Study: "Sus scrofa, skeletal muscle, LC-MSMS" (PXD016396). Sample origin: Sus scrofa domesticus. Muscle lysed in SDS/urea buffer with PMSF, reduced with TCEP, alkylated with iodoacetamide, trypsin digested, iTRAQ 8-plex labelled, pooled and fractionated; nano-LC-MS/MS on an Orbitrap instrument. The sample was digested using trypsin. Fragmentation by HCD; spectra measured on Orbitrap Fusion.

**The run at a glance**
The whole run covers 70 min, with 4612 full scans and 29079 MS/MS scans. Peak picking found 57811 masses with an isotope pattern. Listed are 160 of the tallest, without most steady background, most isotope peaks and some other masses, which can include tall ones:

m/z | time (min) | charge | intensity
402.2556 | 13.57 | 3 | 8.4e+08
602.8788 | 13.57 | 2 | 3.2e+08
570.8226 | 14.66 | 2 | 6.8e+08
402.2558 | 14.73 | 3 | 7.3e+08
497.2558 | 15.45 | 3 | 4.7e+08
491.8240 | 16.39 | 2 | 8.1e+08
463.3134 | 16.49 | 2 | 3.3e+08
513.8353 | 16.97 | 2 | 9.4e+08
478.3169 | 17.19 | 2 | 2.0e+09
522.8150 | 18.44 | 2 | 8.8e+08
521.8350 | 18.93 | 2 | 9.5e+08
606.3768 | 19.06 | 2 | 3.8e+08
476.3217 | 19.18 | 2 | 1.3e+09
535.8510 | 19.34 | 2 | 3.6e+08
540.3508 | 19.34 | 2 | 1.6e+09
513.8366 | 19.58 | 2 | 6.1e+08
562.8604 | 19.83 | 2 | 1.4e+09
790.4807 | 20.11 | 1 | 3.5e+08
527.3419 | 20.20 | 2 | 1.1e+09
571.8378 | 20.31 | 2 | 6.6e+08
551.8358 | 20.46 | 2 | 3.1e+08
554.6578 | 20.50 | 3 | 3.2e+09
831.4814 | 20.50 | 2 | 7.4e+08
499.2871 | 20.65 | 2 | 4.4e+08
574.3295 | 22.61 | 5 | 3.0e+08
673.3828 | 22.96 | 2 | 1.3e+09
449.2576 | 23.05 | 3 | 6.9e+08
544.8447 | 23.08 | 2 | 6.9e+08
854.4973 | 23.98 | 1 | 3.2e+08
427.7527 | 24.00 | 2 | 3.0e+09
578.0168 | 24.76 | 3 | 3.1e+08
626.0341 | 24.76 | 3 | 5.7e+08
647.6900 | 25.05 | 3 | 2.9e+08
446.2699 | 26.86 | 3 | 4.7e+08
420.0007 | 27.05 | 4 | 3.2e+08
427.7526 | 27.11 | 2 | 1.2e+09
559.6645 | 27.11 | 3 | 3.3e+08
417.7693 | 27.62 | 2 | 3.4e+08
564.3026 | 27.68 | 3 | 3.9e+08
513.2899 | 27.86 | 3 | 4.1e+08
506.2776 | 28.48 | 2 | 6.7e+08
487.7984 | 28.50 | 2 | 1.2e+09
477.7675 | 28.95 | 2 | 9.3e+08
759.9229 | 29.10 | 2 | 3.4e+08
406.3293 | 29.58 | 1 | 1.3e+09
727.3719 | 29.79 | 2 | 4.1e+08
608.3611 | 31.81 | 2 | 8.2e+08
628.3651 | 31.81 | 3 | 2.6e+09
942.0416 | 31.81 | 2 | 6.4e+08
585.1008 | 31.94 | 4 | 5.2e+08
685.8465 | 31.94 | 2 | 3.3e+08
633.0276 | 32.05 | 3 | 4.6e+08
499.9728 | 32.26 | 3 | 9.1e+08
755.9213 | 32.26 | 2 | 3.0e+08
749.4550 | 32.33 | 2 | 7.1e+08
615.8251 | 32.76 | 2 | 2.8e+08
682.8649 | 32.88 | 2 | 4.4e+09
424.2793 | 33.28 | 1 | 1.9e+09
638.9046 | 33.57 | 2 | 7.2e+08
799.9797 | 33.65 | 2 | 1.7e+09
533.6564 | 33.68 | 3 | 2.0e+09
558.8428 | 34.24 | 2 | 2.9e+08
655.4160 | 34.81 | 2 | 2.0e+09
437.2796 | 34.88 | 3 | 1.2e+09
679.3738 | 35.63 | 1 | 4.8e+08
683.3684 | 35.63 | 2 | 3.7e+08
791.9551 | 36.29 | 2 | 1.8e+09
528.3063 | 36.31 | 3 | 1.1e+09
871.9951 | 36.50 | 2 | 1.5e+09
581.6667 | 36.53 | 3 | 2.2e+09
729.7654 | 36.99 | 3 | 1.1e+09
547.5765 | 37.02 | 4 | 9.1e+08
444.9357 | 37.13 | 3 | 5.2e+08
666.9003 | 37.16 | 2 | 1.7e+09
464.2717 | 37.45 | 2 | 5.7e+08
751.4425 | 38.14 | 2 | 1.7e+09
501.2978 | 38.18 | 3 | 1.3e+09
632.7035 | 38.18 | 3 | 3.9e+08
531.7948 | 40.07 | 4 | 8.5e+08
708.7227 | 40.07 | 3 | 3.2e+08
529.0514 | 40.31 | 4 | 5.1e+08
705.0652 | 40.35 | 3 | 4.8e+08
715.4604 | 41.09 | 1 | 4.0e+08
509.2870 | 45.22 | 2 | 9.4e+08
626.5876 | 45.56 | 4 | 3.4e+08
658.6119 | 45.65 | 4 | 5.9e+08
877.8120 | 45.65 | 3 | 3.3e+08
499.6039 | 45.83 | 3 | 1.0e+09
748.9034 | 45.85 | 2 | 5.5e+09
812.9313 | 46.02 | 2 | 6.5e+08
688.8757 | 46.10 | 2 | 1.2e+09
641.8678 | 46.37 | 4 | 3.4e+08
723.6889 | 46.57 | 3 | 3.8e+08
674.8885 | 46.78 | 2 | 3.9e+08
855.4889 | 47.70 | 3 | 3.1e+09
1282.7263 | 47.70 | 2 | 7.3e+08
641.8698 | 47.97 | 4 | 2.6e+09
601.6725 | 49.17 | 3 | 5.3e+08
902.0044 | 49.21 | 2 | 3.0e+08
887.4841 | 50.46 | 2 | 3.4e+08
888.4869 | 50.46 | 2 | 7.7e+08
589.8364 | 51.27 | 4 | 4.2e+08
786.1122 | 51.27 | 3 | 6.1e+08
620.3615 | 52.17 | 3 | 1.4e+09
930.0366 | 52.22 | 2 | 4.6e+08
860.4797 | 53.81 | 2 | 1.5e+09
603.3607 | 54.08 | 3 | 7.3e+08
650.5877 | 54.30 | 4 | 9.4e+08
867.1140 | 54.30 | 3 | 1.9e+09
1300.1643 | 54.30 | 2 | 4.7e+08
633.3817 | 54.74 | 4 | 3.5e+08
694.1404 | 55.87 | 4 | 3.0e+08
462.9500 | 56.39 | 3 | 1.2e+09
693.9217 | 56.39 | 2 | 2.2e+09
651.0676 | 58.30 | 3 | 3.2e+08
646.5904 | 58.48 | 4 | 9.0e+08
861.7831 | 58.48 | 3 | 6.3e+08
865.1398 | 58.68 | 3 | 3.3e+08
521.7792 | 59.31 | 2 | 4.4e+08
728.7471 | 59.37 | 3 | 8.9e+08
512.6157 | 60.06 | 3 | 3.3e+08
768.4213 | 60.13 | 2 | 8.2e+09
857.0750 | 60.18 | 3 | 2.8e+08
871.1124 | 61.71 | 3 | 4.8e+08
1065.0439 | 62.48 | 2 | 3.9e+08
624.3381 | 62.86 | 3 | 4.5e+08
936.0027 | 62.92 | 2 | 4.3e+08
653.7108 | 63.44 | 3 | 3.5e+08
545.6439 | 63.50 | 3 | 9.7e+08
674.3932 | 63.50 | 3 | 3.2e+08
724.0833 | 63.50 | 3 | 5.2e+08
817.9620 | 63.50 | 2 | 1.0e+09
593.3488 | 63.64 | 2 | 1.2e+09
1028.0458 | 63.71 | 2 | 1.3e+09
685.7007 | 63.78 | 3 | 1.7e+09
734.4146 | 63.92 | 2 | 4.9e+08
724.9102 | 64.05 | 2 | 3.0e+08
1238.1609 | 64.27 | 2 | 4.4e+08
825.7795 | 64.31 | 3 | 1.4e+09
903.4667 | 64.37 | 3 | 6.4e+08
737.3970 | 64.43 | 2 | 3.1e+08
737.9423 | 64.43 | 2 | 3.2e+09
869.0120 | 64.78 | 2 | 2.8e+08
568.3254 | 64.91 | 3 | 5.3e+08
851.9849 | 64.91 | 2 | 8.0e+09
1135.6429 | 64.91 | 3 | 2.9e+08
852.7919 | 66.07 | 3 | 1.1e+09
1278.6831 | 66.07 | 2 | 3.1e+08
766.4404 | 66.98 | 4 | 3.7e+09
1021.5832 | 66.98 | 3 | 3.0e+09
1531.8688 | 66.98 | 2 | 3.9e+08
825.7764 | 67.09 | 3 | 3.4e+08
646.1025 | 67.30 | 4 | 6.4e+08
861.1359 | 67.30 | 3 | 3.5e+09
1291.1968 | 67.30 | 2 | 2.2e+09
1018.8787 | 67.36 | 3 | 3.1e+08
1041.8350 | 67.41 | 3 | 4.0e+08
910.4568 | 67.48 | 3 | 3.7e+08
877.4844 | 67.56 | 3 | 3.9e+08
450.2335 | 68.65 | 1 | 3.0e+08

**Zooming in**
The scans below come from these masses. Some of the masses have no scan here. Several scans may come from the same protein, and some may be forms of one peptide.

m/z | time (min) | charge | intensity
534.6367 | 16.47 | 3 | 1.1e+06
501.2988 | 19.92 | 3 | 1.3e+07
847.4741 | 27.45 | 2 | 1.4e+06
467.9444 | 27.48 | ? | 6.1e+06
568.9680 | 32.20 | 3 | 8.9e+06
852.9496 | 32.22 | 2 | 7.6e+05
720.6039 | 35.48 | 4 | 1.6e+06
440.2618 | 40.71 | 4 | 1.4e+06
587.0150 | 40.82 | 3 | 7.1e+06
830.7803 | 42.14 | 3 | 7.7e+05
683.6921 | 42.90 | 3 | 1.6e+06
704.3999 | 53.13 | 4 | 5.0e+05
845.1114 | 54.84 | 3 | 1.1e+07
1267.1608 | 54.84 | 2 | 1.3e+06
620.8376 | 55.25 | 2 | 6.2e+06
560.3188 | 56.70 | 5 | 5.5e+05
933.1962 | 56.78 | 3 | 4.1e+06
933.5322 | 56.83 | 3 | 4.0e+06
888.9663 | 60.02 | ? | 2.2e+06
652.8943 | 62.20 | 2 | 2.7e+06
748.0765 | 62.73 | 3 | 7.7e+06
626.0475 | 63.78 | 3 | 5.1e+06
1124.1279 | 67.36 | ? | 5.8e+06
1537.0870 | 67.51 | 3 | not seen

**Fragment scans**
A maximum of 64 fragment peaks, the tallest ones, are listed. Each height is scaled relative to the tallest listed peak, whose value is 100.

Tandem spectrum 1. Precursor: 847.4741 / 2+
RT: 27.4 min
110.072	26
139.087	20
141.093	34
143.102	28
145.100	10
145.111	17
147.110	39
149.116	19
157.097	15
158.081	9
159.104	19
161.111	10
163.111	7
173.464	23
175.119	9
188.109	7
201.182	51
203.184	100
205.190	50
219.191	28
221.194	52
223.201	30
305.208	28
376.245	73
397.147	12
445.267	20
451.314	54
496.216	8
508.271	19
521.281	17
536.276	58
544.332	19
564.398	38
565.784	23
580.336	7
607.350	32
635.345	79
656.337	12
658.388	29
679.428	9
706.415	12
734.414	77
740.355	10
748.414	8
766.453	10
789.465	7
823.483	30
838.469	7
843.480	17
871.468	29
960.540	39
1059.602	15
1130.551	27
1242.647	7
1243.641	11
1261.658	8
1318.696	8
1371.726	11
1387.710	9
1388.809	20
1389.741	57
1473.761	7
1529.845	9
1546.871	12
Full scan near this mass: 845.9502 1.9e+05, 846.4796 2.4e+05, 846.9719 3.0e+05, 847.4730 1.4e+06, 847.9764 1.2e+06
Peptide: (itraq8)-AC(cam)VVHGSDLK(itraq8)
Posterior probability: 0.99
From: Sodium/potassium-transporting ATPase subunit alpha-2 (ATP1A2, D2WKD8) (or a close relative)
Labelled peaks:
ion	m/z
immonium H	110.072
intact tag	305.208
b1	376.245
internal HGSD	397.147
y1	451.314
b7^2	508.271
b2	536.276
y2	564.398
b8^2	565.784
a3	607.350
b3	635.345
y3	679.428
a4	706.415
b4	734.414
y4	766.453
y5	823.483
precursor-H2O^2	838.469
a5	843.480
b5	871.468
y6	960.540
y7	1059.602
b8	1130.551
b9	1243.641
y9	1318.696

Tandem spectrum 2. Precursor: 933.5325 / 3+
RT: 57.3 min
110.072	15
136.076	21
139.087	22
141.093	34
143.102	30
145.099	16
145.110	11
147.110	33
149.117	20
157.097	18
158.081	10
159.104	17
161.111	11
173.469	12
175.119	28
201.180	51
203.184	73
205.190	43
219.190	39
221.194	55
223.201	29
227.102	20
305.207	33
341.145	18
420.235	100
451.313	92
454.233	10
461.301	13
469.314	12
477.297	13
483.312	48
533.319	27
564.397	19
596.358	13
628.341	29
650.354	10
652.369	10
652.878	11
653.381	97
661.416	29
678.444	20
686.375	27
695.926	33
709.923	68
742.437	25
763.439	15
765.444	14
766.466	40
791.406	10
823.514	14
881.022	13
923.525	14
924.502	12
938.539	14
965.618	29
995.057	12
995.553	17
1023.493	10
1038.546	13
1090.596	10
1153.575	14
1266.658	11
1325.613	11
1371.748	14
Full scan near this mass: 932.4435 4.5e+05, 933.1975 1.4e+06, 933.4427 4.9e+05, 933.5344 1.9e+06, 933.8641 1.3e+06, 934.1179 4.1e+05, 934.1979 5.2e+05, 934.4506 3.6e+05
Peptide: (itraq8)-DLK(itraq8)PENILLDDNMNIK(itraq8) picked at isotope +1
Posterior probability: 0.99
From: phosphorylase kinase (PHKG1, A0A4X1T1A5)
Labelled peaks:
ion	m/z
internal PEN	341.145
b1	420.235
y1	451.313
b3^2	483.312
b2	533.319
y2	564.397
b5^2	596.358
b6^2	653.381
y3-NH3	661.416
y3	678.444
b7^2	709.923
b8^2	766.466
y5	923.525
b3	965.618
b12^2	995.057
b12^2 iso1	995.553
y6	1038.546
y7	1153.575
y8	1266.658

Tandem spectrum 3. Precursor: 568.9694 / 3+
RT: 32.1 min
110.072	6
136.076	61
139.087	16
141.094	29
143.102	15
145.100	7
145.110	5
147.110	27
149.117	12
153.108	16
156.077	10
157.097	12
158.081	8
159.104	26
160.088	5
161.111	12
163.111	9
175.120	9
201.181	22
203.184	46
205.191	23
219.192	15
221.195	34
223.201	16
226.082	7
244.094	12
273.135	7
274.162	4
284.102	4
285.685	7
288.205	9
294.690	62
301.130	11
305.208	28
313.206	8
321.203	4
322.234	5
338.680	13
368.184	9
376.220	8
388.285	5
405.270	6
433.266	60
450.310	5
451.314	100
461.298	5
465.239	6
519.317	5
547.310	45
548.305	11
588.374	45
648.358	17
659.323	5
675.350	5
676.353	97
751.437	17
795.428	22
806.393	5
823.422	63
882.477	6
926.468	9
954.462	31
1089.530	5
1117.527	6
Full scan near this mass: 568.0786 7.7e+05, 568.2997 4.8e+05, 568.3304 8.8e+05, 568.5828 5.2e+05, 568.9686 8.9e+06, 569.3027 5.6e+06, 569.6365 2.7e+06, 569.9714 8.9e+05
Peptide: (itraq8)-QNEFMYHK(itraq8)
Posterior probability: 0.99
From: [histone H3]-lysine(4) N-trimethyltransferase (A0A8D0IWG3)
Labelled peaks:
ion	m/z
immonium H	110.072
immonium Y	136.076
internal NE-H2O	226.082
internal NE	244.094
internal YH-CO	273.135
y2^2	294.690
internal YH	301.130
y3^2	376.220
a1	405.270
b1	433.266
y1	451.314
a2	519.317
b2	547.310
y2	588.374
a3	648.358
b3-NH3	659.323
b3	676.353
y3	751.437
a4	795.428
b4-NH3	806.393
b4	823.422
y4	882.477
a5	926.468
b5	954.462
a6	1089.530
b6	1117.527

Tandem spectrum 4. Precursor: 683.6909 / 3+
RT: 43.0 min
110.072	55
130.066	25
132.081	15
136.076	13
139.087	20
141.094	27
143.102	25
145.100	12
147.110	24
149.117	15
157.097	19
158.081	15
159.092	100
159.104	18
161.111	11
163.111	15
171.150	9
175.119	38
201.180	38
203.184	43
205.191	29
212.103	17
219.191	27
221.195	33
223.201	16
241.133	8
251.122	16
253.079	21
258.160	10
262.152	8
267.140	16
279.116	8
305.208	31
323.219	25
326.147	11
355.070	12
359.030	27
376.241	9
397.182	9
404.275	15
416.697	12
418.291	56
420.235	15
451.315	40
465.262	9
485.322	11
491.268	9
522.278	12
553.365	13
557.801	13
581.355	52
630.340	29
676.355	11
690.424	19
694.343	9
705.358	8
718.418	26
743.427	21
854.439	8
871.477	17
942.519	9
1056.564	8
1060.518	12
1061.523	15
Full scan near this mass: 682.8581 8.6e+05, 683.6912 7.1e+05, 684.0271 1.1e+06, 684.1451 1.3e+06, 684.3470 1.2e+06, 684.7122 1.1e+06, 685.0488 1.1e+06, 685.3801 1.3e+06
Peptide: (itraq8)-LYHPNNAQLGM(ox)AIMR
Posterior probability: 0.55
Alternative assignments: (itraq8)-LYHPNNAQLGMAIM(ox)R [0.45]
The site of the modification is ambiguous.
From: [histone H3]-lysine(4) N-trimethyltransferase (A0A8D0IWG3)
Labelled peaks (first sequence):
ion	m/z
immonium H	110.072
immonium Y	136.076
y1	175.119
internal PNN	326.147
internal PNNA	397.182
b1	418.291
b5^2	465.262
b6^2	522.278
a2	553.365
b7^2	557.801
b2	581.355
y6-CH4SO	630.340
a3	690.424
y6	694.343
b3	718.418
y7-CH4SO	743.427
y8-CH4SO	871.477
y9-CH4SO	942.519
y10-CH4SO	1056.564

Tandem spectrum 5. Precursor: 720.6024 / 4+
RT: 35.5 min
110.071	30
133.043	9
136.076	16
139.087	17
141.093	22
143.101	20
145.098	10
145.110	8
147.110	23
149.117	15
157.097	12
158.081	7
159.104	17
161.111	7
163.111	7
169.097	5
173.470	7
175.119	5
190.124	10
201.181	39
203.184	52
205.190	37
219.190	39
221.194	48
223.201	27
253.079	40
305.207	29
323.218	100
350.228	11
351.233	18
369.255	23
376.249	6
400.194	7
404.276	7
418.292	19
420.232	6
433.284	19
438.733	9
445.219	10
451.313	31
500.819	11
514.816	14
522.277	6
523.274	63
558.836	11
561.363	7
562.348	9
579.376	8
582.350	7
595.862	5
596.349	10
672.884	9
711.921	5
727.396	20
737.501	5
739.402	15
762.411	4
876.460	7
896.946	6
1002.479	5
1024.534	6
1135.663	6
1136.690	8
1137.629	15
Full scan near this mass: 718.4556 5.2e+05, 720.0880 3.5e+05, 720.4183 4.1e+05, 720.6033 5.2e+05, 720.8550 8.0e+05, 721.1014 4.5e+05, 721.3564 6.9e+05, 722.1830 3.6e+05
Peptide: (itraq8)-K(itraq8)QYYFDC(cam)TC(cam)EHC(cam)QK(itraq8)
Posterior probability: 0.99
From: [histone H3]-lysine(4) N-trimethyltransferase (A0A8D0IWG3)
Labelled peaks:
ion	m/z
immonium H	110.071
immonium C(cam)	133.043
immonium Y	136.076
b1^2	369.255
b2^2	433.284
y4^2	438.733
y1	451.313
b3^2	514.816
y2-H2O	561.363
y2-NH3	562.348
y2	579.376
b4^2	596.349
b6^2	727.396
b1	737.501
y3	739.402
y4	876.460
b10^2	1002.479

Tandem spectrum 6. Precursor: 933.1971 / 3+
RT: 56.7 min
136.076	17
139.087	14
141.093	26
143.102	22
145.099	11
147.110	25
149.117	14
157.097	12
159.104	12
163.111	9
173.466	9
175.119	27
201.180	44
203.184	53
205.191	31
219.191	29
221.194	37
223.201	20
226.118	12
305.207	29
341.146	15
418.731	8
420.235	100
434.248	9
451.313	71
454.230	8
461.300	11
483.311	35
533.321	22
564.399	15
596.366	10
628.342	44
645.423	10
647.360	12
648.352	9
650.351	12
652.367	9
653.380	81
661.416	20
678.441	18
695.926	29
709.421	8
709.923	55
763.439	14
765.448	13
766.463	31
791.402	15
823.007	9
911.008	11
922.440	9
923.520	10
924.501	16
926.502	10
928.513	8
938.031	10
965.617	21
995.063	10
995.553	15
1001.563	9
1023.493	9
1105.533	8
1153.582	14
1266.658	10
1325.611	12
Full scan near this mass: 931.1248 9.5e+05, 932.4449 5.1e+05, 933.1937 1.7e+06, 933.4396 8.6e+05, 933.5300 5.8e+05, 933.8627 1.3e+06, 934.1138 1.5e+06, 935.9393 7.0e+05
Peptide: (itraq8)-DLK(itraq8)PENILLDDNMNIK(itraq8)
Posterior probability: 0.99
From: phosphorylase kinase (PHKG1, A0A4X1T1A5)
Labelled peaks:
ion	m/z
internal PEN	341.146
b1	420.235
y1	451.313
b3^2	483.311
b2	533.321
y2	564.399
b6^2	653.380
y3-NH3	661.416
y3	678.441
b7^2	709.923
b8^2	766.463
b9^2	823.007
y5	923.520
b11^2	938.031
b3	965.617
b12^2	995.063
y7	1153.582
y8	1266.658

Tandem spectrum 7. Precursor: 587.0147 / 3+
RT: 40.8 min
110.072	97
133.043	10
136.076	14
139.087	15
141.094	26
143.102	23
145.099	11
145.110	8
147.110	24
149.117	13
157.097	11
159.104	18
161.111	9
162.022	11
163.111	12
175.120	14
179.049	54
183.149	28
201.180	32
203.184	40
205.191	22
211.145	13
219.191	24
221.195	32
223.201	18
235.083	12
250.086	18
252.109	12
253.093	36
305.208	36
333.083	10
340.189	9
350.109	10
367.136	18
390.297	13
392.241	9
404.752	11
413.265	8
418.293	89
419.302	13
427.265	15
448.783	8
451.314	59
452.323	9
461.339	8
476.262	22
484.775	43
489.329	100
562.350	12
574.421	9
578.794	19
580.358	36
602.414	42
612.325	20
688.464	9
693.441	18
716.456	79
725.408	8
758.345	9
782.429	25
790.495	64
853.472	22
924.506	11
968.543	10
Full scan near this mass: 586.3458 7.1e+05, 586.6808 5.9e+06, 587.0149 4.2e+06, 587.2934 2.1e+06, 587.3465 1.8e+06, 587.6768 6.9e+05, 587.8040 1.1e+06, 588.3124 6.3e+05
Peptide: (itraq8)-LAINHDPLEK(itraq8) picked at isotope +1
Posterior probability: 0.99
From: Myopalladin (MYPN, A0A8D0W447)
Labelled peaks:
ion	m/z
immonium H	110.072
internal PL-CO	183.149
internal PL	211.145
internal NH	252.109
internal HD	253.093
internal NHD	367.136
a1	390.297
b1	418.293
b5^2	427.265
y1	451.314
a2	461.339
b6-NH3^2	476.262
b6^2	484.775
b2	489.329
y2-H2O	562.350
a3	574.421
y2	580.358
b3	602.414
a4	688.464
y3	693.441
b4	716.456
y4	790.495
b6	968.543

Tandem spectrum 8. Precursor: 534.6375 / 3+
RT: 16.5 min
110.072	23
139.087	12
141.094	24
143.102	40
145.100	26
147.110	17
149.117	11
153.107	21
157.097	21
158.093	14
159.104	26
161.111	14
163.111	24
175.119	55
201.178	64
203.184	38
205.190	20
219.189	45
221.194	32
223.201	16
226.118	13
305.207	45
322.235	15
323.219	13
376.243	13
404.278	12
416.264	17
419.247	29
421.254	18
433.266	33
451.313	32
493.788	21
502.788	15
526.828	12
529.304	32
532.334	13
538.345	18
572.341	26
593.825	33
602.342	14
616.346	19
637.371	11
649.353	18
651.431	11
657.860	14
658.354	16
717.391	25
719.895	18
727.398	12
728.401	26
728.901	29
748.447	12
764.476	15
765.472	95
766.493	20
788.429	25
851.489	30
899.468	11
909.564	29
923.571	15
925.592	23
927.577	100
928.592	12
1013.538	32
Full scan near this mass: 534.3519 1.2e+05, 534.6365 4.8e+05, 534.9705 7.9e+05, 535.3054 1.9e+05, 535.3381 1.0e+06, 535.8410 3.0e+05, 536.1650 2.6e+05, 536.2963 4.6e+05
Peptide: (itraq8)-QRPQATAEQIR
Posterior probability: 0.99
From: Ubiquitin associated protein 2-like (UBAP2L, A0A0B8RVE3)
Labelled peaks:
ion	m/z
y1-NH3	158.093
y1	175.119
y3	416.264
b1	433.266
b6^2	493.788
b7^2	529.304
b2-NH3	572.341
b8^2	593.825
y5	616.346
b9-NH3^2	649.353
b9^2	657.860
y6	717.391
y7	788.429
y8-NH3	899.468
y9	1013.538

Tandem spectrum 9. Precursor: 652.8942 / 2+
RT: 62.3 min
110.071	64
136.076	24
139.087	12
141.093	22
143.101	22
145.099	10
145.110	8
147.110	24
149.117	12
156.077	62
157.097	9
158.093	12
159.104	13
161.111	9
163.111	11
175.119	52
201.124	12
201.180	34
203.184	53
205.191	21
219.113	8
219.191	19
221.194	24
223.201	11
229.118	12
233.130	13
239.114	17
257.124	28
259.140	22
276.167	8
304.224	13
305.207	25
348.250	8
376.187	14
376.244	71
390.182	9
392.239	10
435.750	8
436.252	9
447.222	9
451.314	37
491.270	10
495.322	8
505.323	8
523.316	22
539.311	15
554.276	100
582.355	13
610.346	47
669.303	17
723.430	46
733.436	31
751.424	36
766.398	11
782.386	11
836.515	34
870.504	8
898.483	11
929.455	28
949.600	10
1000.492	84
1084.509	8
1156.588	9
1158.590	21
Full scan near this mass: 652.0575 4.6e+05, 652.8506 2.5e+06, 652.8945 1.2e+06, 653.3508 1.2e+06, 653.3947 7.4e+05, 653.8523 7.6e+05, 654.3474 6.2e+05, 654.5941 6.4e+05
Peptide: (itraq8)-AYAILLVTH
Posterior probability: 0.99
From: [histone H3]-lysine(4) N-trimethyltransferase (A0A8D0IWG3)
Labelled peaks:
ion	m/z
immonium H	110.071
immonium Y	136.076
y1	156.077
y2-H2O	239.114
y2	257.124
a1	348.250
b1	376.244
b2	539.311
y5	582.355
b3	610.346
b4	723.430
b5	836.515
b6	949.600

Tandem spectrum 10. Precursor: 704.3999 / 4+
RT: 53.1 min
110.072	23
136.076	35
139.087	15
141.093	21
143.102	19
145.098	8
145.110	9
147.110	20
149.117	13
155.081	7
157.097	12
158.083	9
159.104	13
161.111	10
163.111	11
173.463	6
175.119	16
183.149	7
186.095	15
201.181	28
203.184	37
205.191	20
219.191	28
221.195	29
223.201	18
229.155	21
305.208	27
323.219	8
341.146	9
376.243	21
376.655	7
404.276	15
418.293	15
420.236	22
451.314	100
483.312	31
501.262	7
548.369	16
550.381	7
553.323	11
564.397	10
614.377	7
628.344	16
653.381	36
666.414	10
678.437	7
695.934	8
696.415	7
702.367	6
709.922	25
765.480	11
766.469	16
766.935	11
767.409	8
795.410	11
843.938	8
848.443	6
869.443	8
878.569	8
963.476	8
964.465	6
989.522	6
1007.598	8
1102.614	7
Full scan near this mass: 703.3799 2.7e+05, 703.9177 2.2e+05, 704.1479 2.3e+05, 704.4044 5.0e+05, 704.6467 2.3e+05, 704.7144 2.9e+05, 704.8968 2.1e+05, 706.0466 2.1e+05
Peptide: (itraq8)-DLK(itraq8)PENILLDDNM(ox)NIK(itraq8) picked at isotope +1
Posterior probability: 0.95
From: phosphorylase kinase (PHKG1, A0A4X1T1A5)
Labelled peaks:
ion	m/z
intact tag	305.208
b1	420.236
y1	451.314
b3^2	483.312
y2	564.397
b6^2	653.381
y3	678.437
b7^2	709.922
b8^2	766.469

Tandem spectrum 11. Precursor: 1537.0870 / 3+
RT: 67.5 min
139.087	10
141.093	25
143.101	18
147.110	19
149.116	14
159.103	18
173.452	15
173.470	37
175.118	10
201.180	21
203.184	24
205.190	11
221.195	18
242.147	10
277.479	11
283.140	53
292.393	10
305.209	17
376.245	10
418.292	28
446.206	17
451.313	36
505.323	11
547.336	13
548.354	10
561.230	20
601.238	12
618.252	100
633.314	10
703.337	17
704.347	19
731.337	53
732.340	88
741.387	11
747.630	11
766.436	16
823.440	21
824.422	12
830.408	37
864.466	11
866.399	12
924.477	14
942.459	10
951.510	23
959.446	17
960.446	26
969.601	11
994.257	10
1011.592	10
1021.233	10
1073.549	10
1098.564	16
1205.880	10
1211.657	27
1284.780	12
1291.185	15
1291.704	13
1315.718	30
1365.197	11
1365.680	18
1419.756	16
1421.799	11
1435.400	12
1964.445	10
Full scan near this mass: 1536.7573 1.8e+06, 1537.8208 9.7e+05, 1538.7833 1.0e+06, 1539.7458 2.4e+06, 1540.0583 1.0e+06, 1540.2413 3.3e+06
Peptide: not identified

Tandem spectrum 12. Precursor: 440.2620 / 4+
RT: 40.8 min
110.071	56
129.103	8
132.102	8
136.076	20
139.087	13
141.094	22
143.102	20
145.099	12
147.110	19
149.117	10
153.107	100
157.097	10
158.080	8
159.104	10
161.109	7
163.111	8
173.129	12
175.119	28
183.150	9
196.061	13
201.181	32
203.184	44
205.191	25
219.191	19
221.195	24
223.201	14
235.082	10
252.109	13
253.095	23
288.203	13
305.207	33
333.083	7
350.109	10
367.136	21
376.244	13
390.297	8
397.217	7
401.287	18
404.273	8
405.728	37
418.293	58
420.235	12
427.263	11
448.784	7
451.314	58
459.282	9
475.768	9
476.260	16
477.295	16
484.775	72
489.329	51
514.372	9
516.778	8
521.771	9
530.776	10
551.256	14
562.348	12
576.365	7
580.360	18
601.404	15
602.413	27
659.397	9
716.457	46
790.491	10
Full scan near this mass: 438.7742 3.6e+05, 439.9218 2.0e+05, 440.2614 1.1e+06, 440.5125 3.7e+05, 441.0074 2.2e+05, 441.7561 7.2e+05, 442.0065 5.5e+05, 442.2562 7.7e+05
Peptide: (itraq8)-LAINHDPLEK(itraq8)
Posterior probability: 0.99
From: Myopalladin (MYPN, A0A8D0W447)
Labelled peaks:
ion	m/z
immonium H	110.071
internal NHD	367.136
a1	390.297
b1	418.293
b5^2	427.263
y1	451.314
b6-H2O^2	475.768
b6-NH3^2	476.260
b6^2	484.775
b2	489.329
y2-H2O	562.348
y2	580.360
b3	602.413
b4	716.457
y4	790.491

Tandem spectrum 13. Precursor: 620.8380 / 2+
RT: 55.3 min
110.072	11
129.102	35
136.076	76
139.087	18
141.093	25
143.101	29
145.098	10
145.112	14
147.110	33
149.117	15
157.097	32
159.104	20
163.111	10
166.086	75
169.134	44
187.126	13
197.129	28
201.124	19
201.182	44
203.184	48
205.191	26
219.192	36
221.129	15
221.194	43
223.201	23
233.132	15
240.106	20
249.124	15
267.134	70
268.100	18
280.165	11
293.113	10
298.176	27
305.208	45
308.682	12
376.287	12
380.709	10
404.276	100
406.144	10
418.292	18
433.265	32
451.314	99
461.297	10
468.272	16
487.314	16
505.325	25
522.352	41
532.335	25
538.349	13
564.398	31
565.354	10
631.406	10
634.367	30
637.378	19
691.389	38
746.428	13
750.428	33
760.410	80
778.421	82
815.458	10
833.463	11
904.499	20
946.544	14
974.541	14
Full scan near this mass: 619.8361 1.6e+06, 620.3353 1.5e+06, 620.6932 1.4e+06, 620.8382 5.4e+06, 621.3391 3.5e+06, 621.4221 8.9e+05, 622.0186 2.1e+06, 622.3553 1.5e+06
Peptide: (itraq8)-VTEGSPVTF
Posterior probability: 0.99
From: Myopalladin (MYPN, A0A8D0W447)
Labelled peaks:
ion	m/z
y1	166.086
y2-H2O	249.124
y2	267.134
internal PVT-H2O	280.165
internal PVT	298.176
a1	376.287
b1	404.276
b2-H2O	487.314
b2	505.325
b3	634.367
b4	691.389
a5	750.428
b5-H2O	760.410
b5	778.421
a7	946.544
b7	974.541

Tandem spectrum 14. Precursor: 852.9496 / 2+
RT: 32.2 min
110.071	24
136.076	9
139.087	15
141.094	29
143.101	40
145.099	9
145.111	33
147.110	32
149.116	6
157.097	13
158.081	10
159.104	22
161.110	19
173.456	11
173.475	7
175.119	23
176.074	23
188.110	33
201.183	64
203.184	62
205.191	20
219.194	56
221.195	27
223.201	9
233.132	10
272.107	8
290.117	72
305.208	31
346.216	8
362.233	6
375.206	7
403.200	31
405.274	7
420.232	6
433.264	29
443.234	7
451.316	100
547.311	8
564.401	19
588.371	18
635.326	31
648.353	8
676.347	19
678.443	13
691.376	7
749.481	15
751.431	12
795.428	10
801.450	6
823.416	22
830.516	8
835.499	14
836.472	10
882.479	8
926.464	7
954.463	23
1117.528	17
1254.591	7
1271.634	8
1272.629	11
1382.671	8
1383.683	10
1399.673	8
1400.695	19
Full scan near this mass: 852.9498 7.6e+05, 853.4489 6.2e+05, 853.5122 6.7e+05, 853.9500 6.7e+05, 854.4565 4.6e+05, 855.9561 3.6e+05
The same neutral mass as scan 3, at another charge and at about the same time. The peaks in common include scan 3's b3, b4, b5, b6, y1, y2, y3 and y4.
Peptide: (itraq8)-QNEFMYHK(itraq8)
Posterior probability: 0.99
From: [histone H3]-lysine(4) N-trimethyltransferase (A0A8D0IWG3)
Labelled peaks:
ion	m/z
immonium H	110.071
immonium Y	136.076
intact tag	305.208
a1	405.274
b1	433.264
y1	451.316
b2	547.311
y2	588.371
a3	648.353
b3	676.347
y3	751.431
a4	795.428
b4	823.416
y4	882.479
a5	926.464
b5	954.463
b6	1117.528
b7	1254.591
y7	1272.629

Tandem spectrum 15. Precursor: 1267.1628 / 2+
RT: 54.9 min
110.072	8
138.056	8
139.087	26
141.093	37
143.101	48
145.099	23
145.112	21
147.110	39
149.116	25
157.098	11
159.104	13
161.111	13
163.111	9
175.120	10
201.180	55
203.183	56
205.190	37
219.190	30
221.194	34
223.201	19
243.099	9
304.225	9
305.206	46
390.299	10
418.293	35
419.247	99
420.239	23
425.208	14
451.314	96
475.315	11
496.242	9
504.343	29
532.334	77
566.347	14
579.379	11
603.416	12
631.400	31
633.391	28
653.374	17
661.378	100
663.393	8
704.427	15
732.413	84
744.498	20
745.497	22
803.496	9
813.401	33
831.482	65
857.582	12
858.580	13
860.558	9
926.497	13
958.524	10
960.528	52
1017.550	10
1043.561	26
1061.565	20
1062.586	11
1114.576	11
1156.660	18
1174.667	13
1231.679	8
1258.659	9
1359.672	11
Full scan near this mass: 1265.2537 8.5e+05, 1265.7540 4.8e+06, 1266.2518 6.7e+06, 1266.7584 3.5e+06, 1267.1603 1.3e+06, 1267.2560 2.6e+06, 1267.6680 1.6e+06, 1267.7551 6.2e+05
Peptide: (itraq8)-NLEAVETLGSTSTIC(cam)SDK(itraq8)
Posterior probability: 0.99
From: Sodium/potassium-transporting ATPase subunit alpha-2 (ATP1A2, D2WKD8) (or a close relative)
Labelled peaks:
ion	m/z
b1	419.247
y1	451.314
a2	504.343
b2	532.334
y2	566.347
a3	633.391
y3	653.374
b3	661.378
b4	732.413
y4	813.401
b5	831.482
y5	926.497
b6	960.528
b7-H2O	1043.561
b7	1061.565
y7	1114.576
b8-H2O	1156.660
b8	1174.667
b9	1231.679
precursor-NH3^2	1258.659
y10	1359.672

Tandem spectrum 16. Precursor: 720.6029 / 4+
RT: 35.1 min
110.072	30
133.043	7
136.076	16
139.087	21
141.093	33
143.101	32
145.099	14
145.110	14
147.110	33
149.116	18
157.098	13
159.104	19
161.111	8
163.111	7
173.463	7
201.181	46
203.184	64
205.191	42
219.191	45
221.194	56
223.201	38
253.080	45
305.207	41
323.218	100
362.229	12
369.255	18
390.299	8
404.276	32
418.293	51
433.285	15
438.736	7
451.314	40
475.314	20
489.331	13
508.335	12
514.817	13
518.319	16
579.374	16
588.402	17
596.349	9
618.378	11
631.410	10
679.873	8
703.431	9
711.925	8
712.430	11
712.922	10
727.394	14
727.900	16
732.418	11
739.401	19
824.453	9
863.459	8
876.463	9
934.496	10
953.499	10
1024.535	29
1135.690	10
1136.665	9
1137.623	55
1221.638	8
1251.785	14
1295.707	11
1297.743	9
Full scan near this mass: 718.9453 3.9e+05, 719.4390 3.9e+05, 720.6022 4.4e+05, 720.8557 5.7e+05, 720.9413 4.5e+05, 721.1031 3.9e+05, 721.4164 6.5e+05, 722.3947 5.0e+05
The same precursor as scan 5 and at about the same time. The peaks in common include scan 5's b3^2, b4^2, b6^2, y1, y2, y3, y4 and y4^2.
Peptide: (itraq8)-K(itraq8)QYYFDC(cam)TC(cam)EHC(cam)QK(itraq8)
Posterior probability: 0.99
From: [histone H3]-lysine(4) N-trimethyltransferase (A0A8D0IWG3)
Labelled peaks:
ion	m/z
immonium H	110.072
immonium C(cam)	133.043
immonium Y	136.076
intact tag	305.207
b1^2	369.255
b2^2	433.285
y4^2	438.736
y1	451.314
b3^2	514.817
y2	579.374
b4^2	596.349
b6^2	727.394
b6^2 iso1	727.900
y3	739.401
y4	876.463

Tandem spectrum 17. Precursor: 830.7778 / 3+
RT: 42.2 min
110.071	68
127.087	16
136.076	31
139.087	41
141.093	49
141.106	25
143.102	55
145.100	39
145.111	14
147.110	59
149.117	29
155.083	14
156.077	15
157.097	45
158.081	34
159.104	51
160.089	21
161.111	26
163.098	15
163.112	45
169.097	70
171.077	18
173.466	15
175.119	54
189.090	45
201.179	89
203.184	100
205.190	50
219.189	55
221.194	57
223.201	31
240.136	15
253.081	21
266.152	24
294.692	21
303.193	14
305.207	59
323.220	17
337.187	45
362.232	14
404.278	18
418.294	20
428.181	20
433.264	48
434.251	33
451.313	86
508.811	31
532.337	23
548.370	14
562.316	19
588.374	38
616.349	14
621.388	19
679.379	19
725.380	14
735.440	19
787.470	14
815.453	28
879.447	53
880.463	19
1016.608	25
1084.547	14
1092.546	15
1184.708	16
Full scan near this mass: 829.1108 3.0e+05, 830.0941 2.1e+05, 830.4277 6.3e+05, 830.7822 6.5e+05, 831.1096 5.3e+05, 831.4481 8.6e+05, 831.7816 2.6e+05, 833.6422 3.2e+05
Peptide: (itraq8)-QVM(ox)AEPSNEPAPALFHK(itraq8)
Posterior probability: 0.99
From: [histone H3]-lysine(4) N-trimethyltransferase (A0A8D0IWG3)
Labelled peaks:
ion	m/z
immonium H	110.071
y2^2	294.692
internal PAPA	337.187
b1	433.264
y1	451.313
y6^2	508.811
b2	532.337
y2	588.374
b3	679.379
y3	735.440
b5-CH4SO	815.453
b5	879.447
y6	1016.608
y8	1184.708

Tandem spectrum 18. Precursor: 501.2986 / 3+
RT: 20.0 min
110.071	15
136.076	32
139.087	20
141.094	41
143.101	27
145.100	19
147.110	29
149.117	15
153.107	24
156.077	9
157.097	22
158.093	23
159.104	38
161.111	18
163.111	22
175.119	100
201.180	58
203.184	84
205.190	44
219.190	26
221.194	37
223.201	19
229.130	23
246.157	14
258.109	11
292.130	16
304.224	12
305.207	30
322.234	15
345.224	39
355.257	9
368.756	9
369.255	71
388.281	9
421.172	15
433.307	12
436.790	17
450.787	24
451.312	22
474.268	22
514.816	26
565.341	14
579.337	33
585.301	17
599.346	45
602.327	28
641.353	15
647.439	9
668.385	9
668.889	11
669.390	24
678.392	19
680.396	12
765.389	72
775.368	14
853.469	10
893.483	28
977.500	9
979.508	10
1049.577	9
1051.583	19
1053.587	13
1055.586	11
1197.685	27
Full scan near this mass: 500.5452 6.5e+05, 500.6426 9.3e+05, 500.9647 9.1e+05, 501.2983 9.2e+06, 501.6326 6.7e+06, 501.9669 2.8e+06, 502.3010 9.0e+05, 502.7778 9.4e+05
Peptide: (itraq8)-K(itraq8)YQEGIR
Posterior probability: 0.75
From: p53-induced death domain-containing protein 1 (PIDD1, F1RYY9), if the peptide is right
Labelled peaks:
ion	m/z
immonium Y	136.076
y1-NH3	158.093
y1	175.119
y3	345.224
b1^2	369.255
internal YQE	421.172
b2^2	450.787
y4	474.268
b3^2	514.816
b4^2	579.337
y5-NH3	585.301
b5-NH3^2	599.346
y5	602.327
y6	765.389
b5-NH3	1197.685

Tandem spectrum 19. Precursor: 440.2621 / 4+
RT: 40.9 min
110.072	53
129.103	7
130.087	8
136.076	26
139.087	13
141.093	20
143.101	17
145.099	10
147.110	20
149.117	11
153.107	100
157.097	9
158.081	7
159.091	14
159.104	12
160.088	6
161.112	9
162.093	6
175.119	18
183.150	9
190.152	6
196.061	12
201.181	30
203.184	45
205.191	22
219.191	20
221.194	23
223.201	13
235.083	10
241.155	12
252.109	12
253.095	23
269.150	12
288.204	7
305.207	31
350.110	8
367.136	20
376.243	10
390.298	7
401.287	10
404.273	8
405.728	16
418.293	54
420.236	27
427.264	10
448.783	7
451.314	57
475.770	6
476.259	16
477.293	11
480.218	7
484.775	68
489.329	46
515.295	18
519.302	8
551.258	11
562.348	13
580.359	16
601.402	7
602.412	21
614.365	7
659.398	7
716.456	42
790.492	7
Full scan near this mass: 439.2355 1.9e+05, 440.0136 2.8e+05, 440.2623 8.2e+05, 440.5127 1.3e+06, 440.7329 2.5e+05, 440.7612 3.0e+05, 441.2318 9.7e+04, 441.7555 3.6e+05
The same precursor as scan 12 and at about the same time. The peaks in common include that scan's b2, b3, b4, b5^2, b6^2, y1, y2 and y4.
Peptide: (itraq8)-LAINHDPLEK(itraq8)
Posterior probability: 0.99
From: Myopalladin (MYPN, A0A8D0W447)
Labelled peaks:
ion	m/z
immonium H	110.072
internal NHD	367.136
a1	390.298
b1	418.293
b5^2	427.264
y1	451.314
b6-H2O^2	475.770
b6-NH3^2	476.259
internal INHD	480.218
b6^2	484.775
b2	489.329
y2-H2O	562.348
y2	580.359
b3	602.412
b4	716.456
y4	790.492

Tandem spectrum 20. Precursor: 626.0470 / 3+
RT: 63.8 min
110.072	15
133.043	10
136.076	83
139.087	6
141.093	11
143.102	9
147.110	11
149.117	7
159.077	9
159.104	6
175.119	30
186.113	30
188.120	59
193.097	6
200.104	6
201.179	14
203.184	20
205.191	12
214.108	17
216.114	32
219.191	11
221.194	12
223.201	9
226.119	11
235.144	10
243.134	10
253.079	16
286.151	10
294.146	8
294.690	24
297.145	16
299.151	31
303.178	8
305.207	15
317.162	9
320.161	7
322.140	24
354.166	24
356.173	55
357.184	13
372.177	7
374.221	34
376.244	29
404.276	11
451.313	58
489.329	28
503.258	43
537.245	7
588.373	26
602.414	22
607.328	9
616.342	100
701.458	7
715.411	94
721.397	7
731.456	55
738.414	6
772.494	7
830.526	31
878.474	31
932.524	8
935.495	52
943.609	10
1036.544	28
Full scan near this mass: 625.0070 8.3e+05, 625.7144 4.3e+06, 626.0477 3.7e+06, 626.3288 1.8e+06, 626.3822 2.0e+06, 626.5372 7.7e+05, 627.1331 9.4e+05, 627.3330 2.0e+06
Peptide: (itraq8)-ALLEVIC(cam)ALHK(itraq8) picked at isotope +1
Posterior probability: 0.99
From: phosphorylase kinase (PHKG1, A0A4X1T1A5)
Labelled peaks:
ion	m/z
immonium H	110.072
immonium C(cam)	133.043
y2^2	294.690
b1	376.244
y1	451.313
b2	489.329
y2	588.373
b3	602.414
y3	701.458
b4	731.456
y4	772.494
b5	830.526
y5	932.524
b6	943.609

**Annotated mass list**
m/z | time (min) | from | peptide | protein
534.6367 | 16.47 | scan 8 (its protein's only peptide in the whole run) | (itraq8)-QRPQATAEQIR | UBAP2L (rests on one peptide)
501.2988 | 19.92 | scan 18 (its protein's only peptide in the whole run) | (itraq8)-K(itraq8)YQEGIR (uncertain) | PIDD1, if the peptide is right (rests on one peptide)
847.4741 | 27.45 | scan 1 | (itraq8)-AC(cam)VVHGSDLK(itraq8) | ATP1A2 (or a close relative)
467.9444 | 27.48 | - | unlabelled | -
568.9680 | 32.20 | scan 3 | (itraq8)-QNEFMYHK(itraq8) | [histone H3]-lysine(4) N-trimethyltransferase (A0A8D0IWG3)
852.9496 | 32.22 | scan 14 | (itraq8)-QNEFMYHK(itraq8) | [histone H3]-lysine(4) N-trimethyltransferase (A0A8D0IWG3)
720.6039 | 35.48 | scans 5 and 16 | (itraq8)-K(itraq8)QYYFDC(cam)TC(cam)EHC(cam)QK(itraq8) | [histone H3]-lysine(4) N-trimethyltransferase (A0A8D0IWG3)
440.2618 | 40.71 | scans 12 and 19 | (itraq8)-LAINHDPLEK(itraq8) | MYPN
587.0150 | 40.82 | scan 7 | (itraq8)-LAINHDPLEK(itraq8) picked at isotope +1 | MYPN
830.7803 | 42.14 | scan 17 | (itraq8)-QVM(ox)AEPSNEPAPALFHK(itraq8) | [histone H3]-lysine(4) N-trimethyltransferase (A0A8D0IWG3)
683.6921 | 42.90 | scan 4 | (itraq8)-LYHPNNAQLGM(ox)AIMR (site uncertain) | [histone H3]-lysine(4) N-trimethyltransferase (A0A8D0IWG3)
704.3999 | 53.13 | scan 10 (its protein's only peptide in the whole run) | (itraq8)-DLK(itraq8)PENILLDDNM(ox)NIK(itraq8) picked at isotope +1 | PHKG1 (rests on one peptide)
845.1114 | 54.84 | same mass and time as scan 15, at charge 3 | (itraq8)-NLEAVETLGSTSTIC(cam)SDK(itraq8) | ATP1A2 (or a close relative)
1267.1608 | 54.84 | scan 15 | (itraq8)-NLEAVETLGSTSTIC(cam)SDK(itraq8) | ATP1A2 (or a close relative)
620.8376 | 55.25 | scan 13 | (itraq8)-VTEGSPVTF | MYPN
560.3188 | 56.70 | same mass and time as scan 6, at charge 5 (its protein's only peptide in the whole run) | (itraq8)-DLK(itraq8)PENILLDDNMNIK(itraq8) | PHKG1 (rests on one peptide)
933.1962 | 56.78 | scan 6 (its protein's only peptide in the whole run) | (itraq8)-DLK(itraq8)PENILLDDNMNIK(itraq8) | PHKG1 (rests on one peptide)
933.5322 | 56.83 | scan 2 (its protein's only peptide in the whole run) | (itraq8)-DLK(itraq8)PENILLDDNMNIK(itraq8) picked at isotope +1 | PHKG1 (rests on one peptide)
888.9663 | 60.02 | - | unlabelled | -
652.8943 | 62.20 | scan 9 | (itraq8)-AYAILLVTH | [histone H3]-lysine(4) N-trimethyltransferase (A0A8D0IWG3)
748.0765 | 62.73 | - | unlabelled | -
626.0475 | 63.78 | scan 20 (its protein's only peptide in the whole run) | (itraq8)-ALLEVIC(cam)ALHK(itraq8) picked at isotope +1 | PHKG1 (rests on one peptide)
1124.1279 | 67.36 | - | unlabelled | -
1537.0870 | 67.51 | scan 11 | unlabelled | -

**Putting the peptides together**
- Scans 1 and 15: 2 peptides of Sodium/potassium-transporting ATPase subunit alpha-2 (ATP1A2, D2WKD8). These scans cover residues 358-375 and 659-668 of its 1020 residues. Each could also come from a close relative.
- Scans 2, 6, 10 and 20: 2 peptides of phosphorylase kinase (PHKG1, A0A4X1T1A5). These scans cover residues 111-121 and 128-143 of its 440 residues.
- Scans 3, 4, 5, 9, 14, 16 and 17: 5 peptides of [histone H3]-lysine(4) N-trimethyltransferase (A0A8D0IWG3). These scans cover residues 317-330, 433-447, 468-476, 502-509 and 521-537 of its 539 residues.
- Scans 7, 12, 13 and 19: 2 peptides of Myopalladin (MYPN, A0A8D0W447). These scans cover residues 81-90 and 956-964 of its 1320 residues.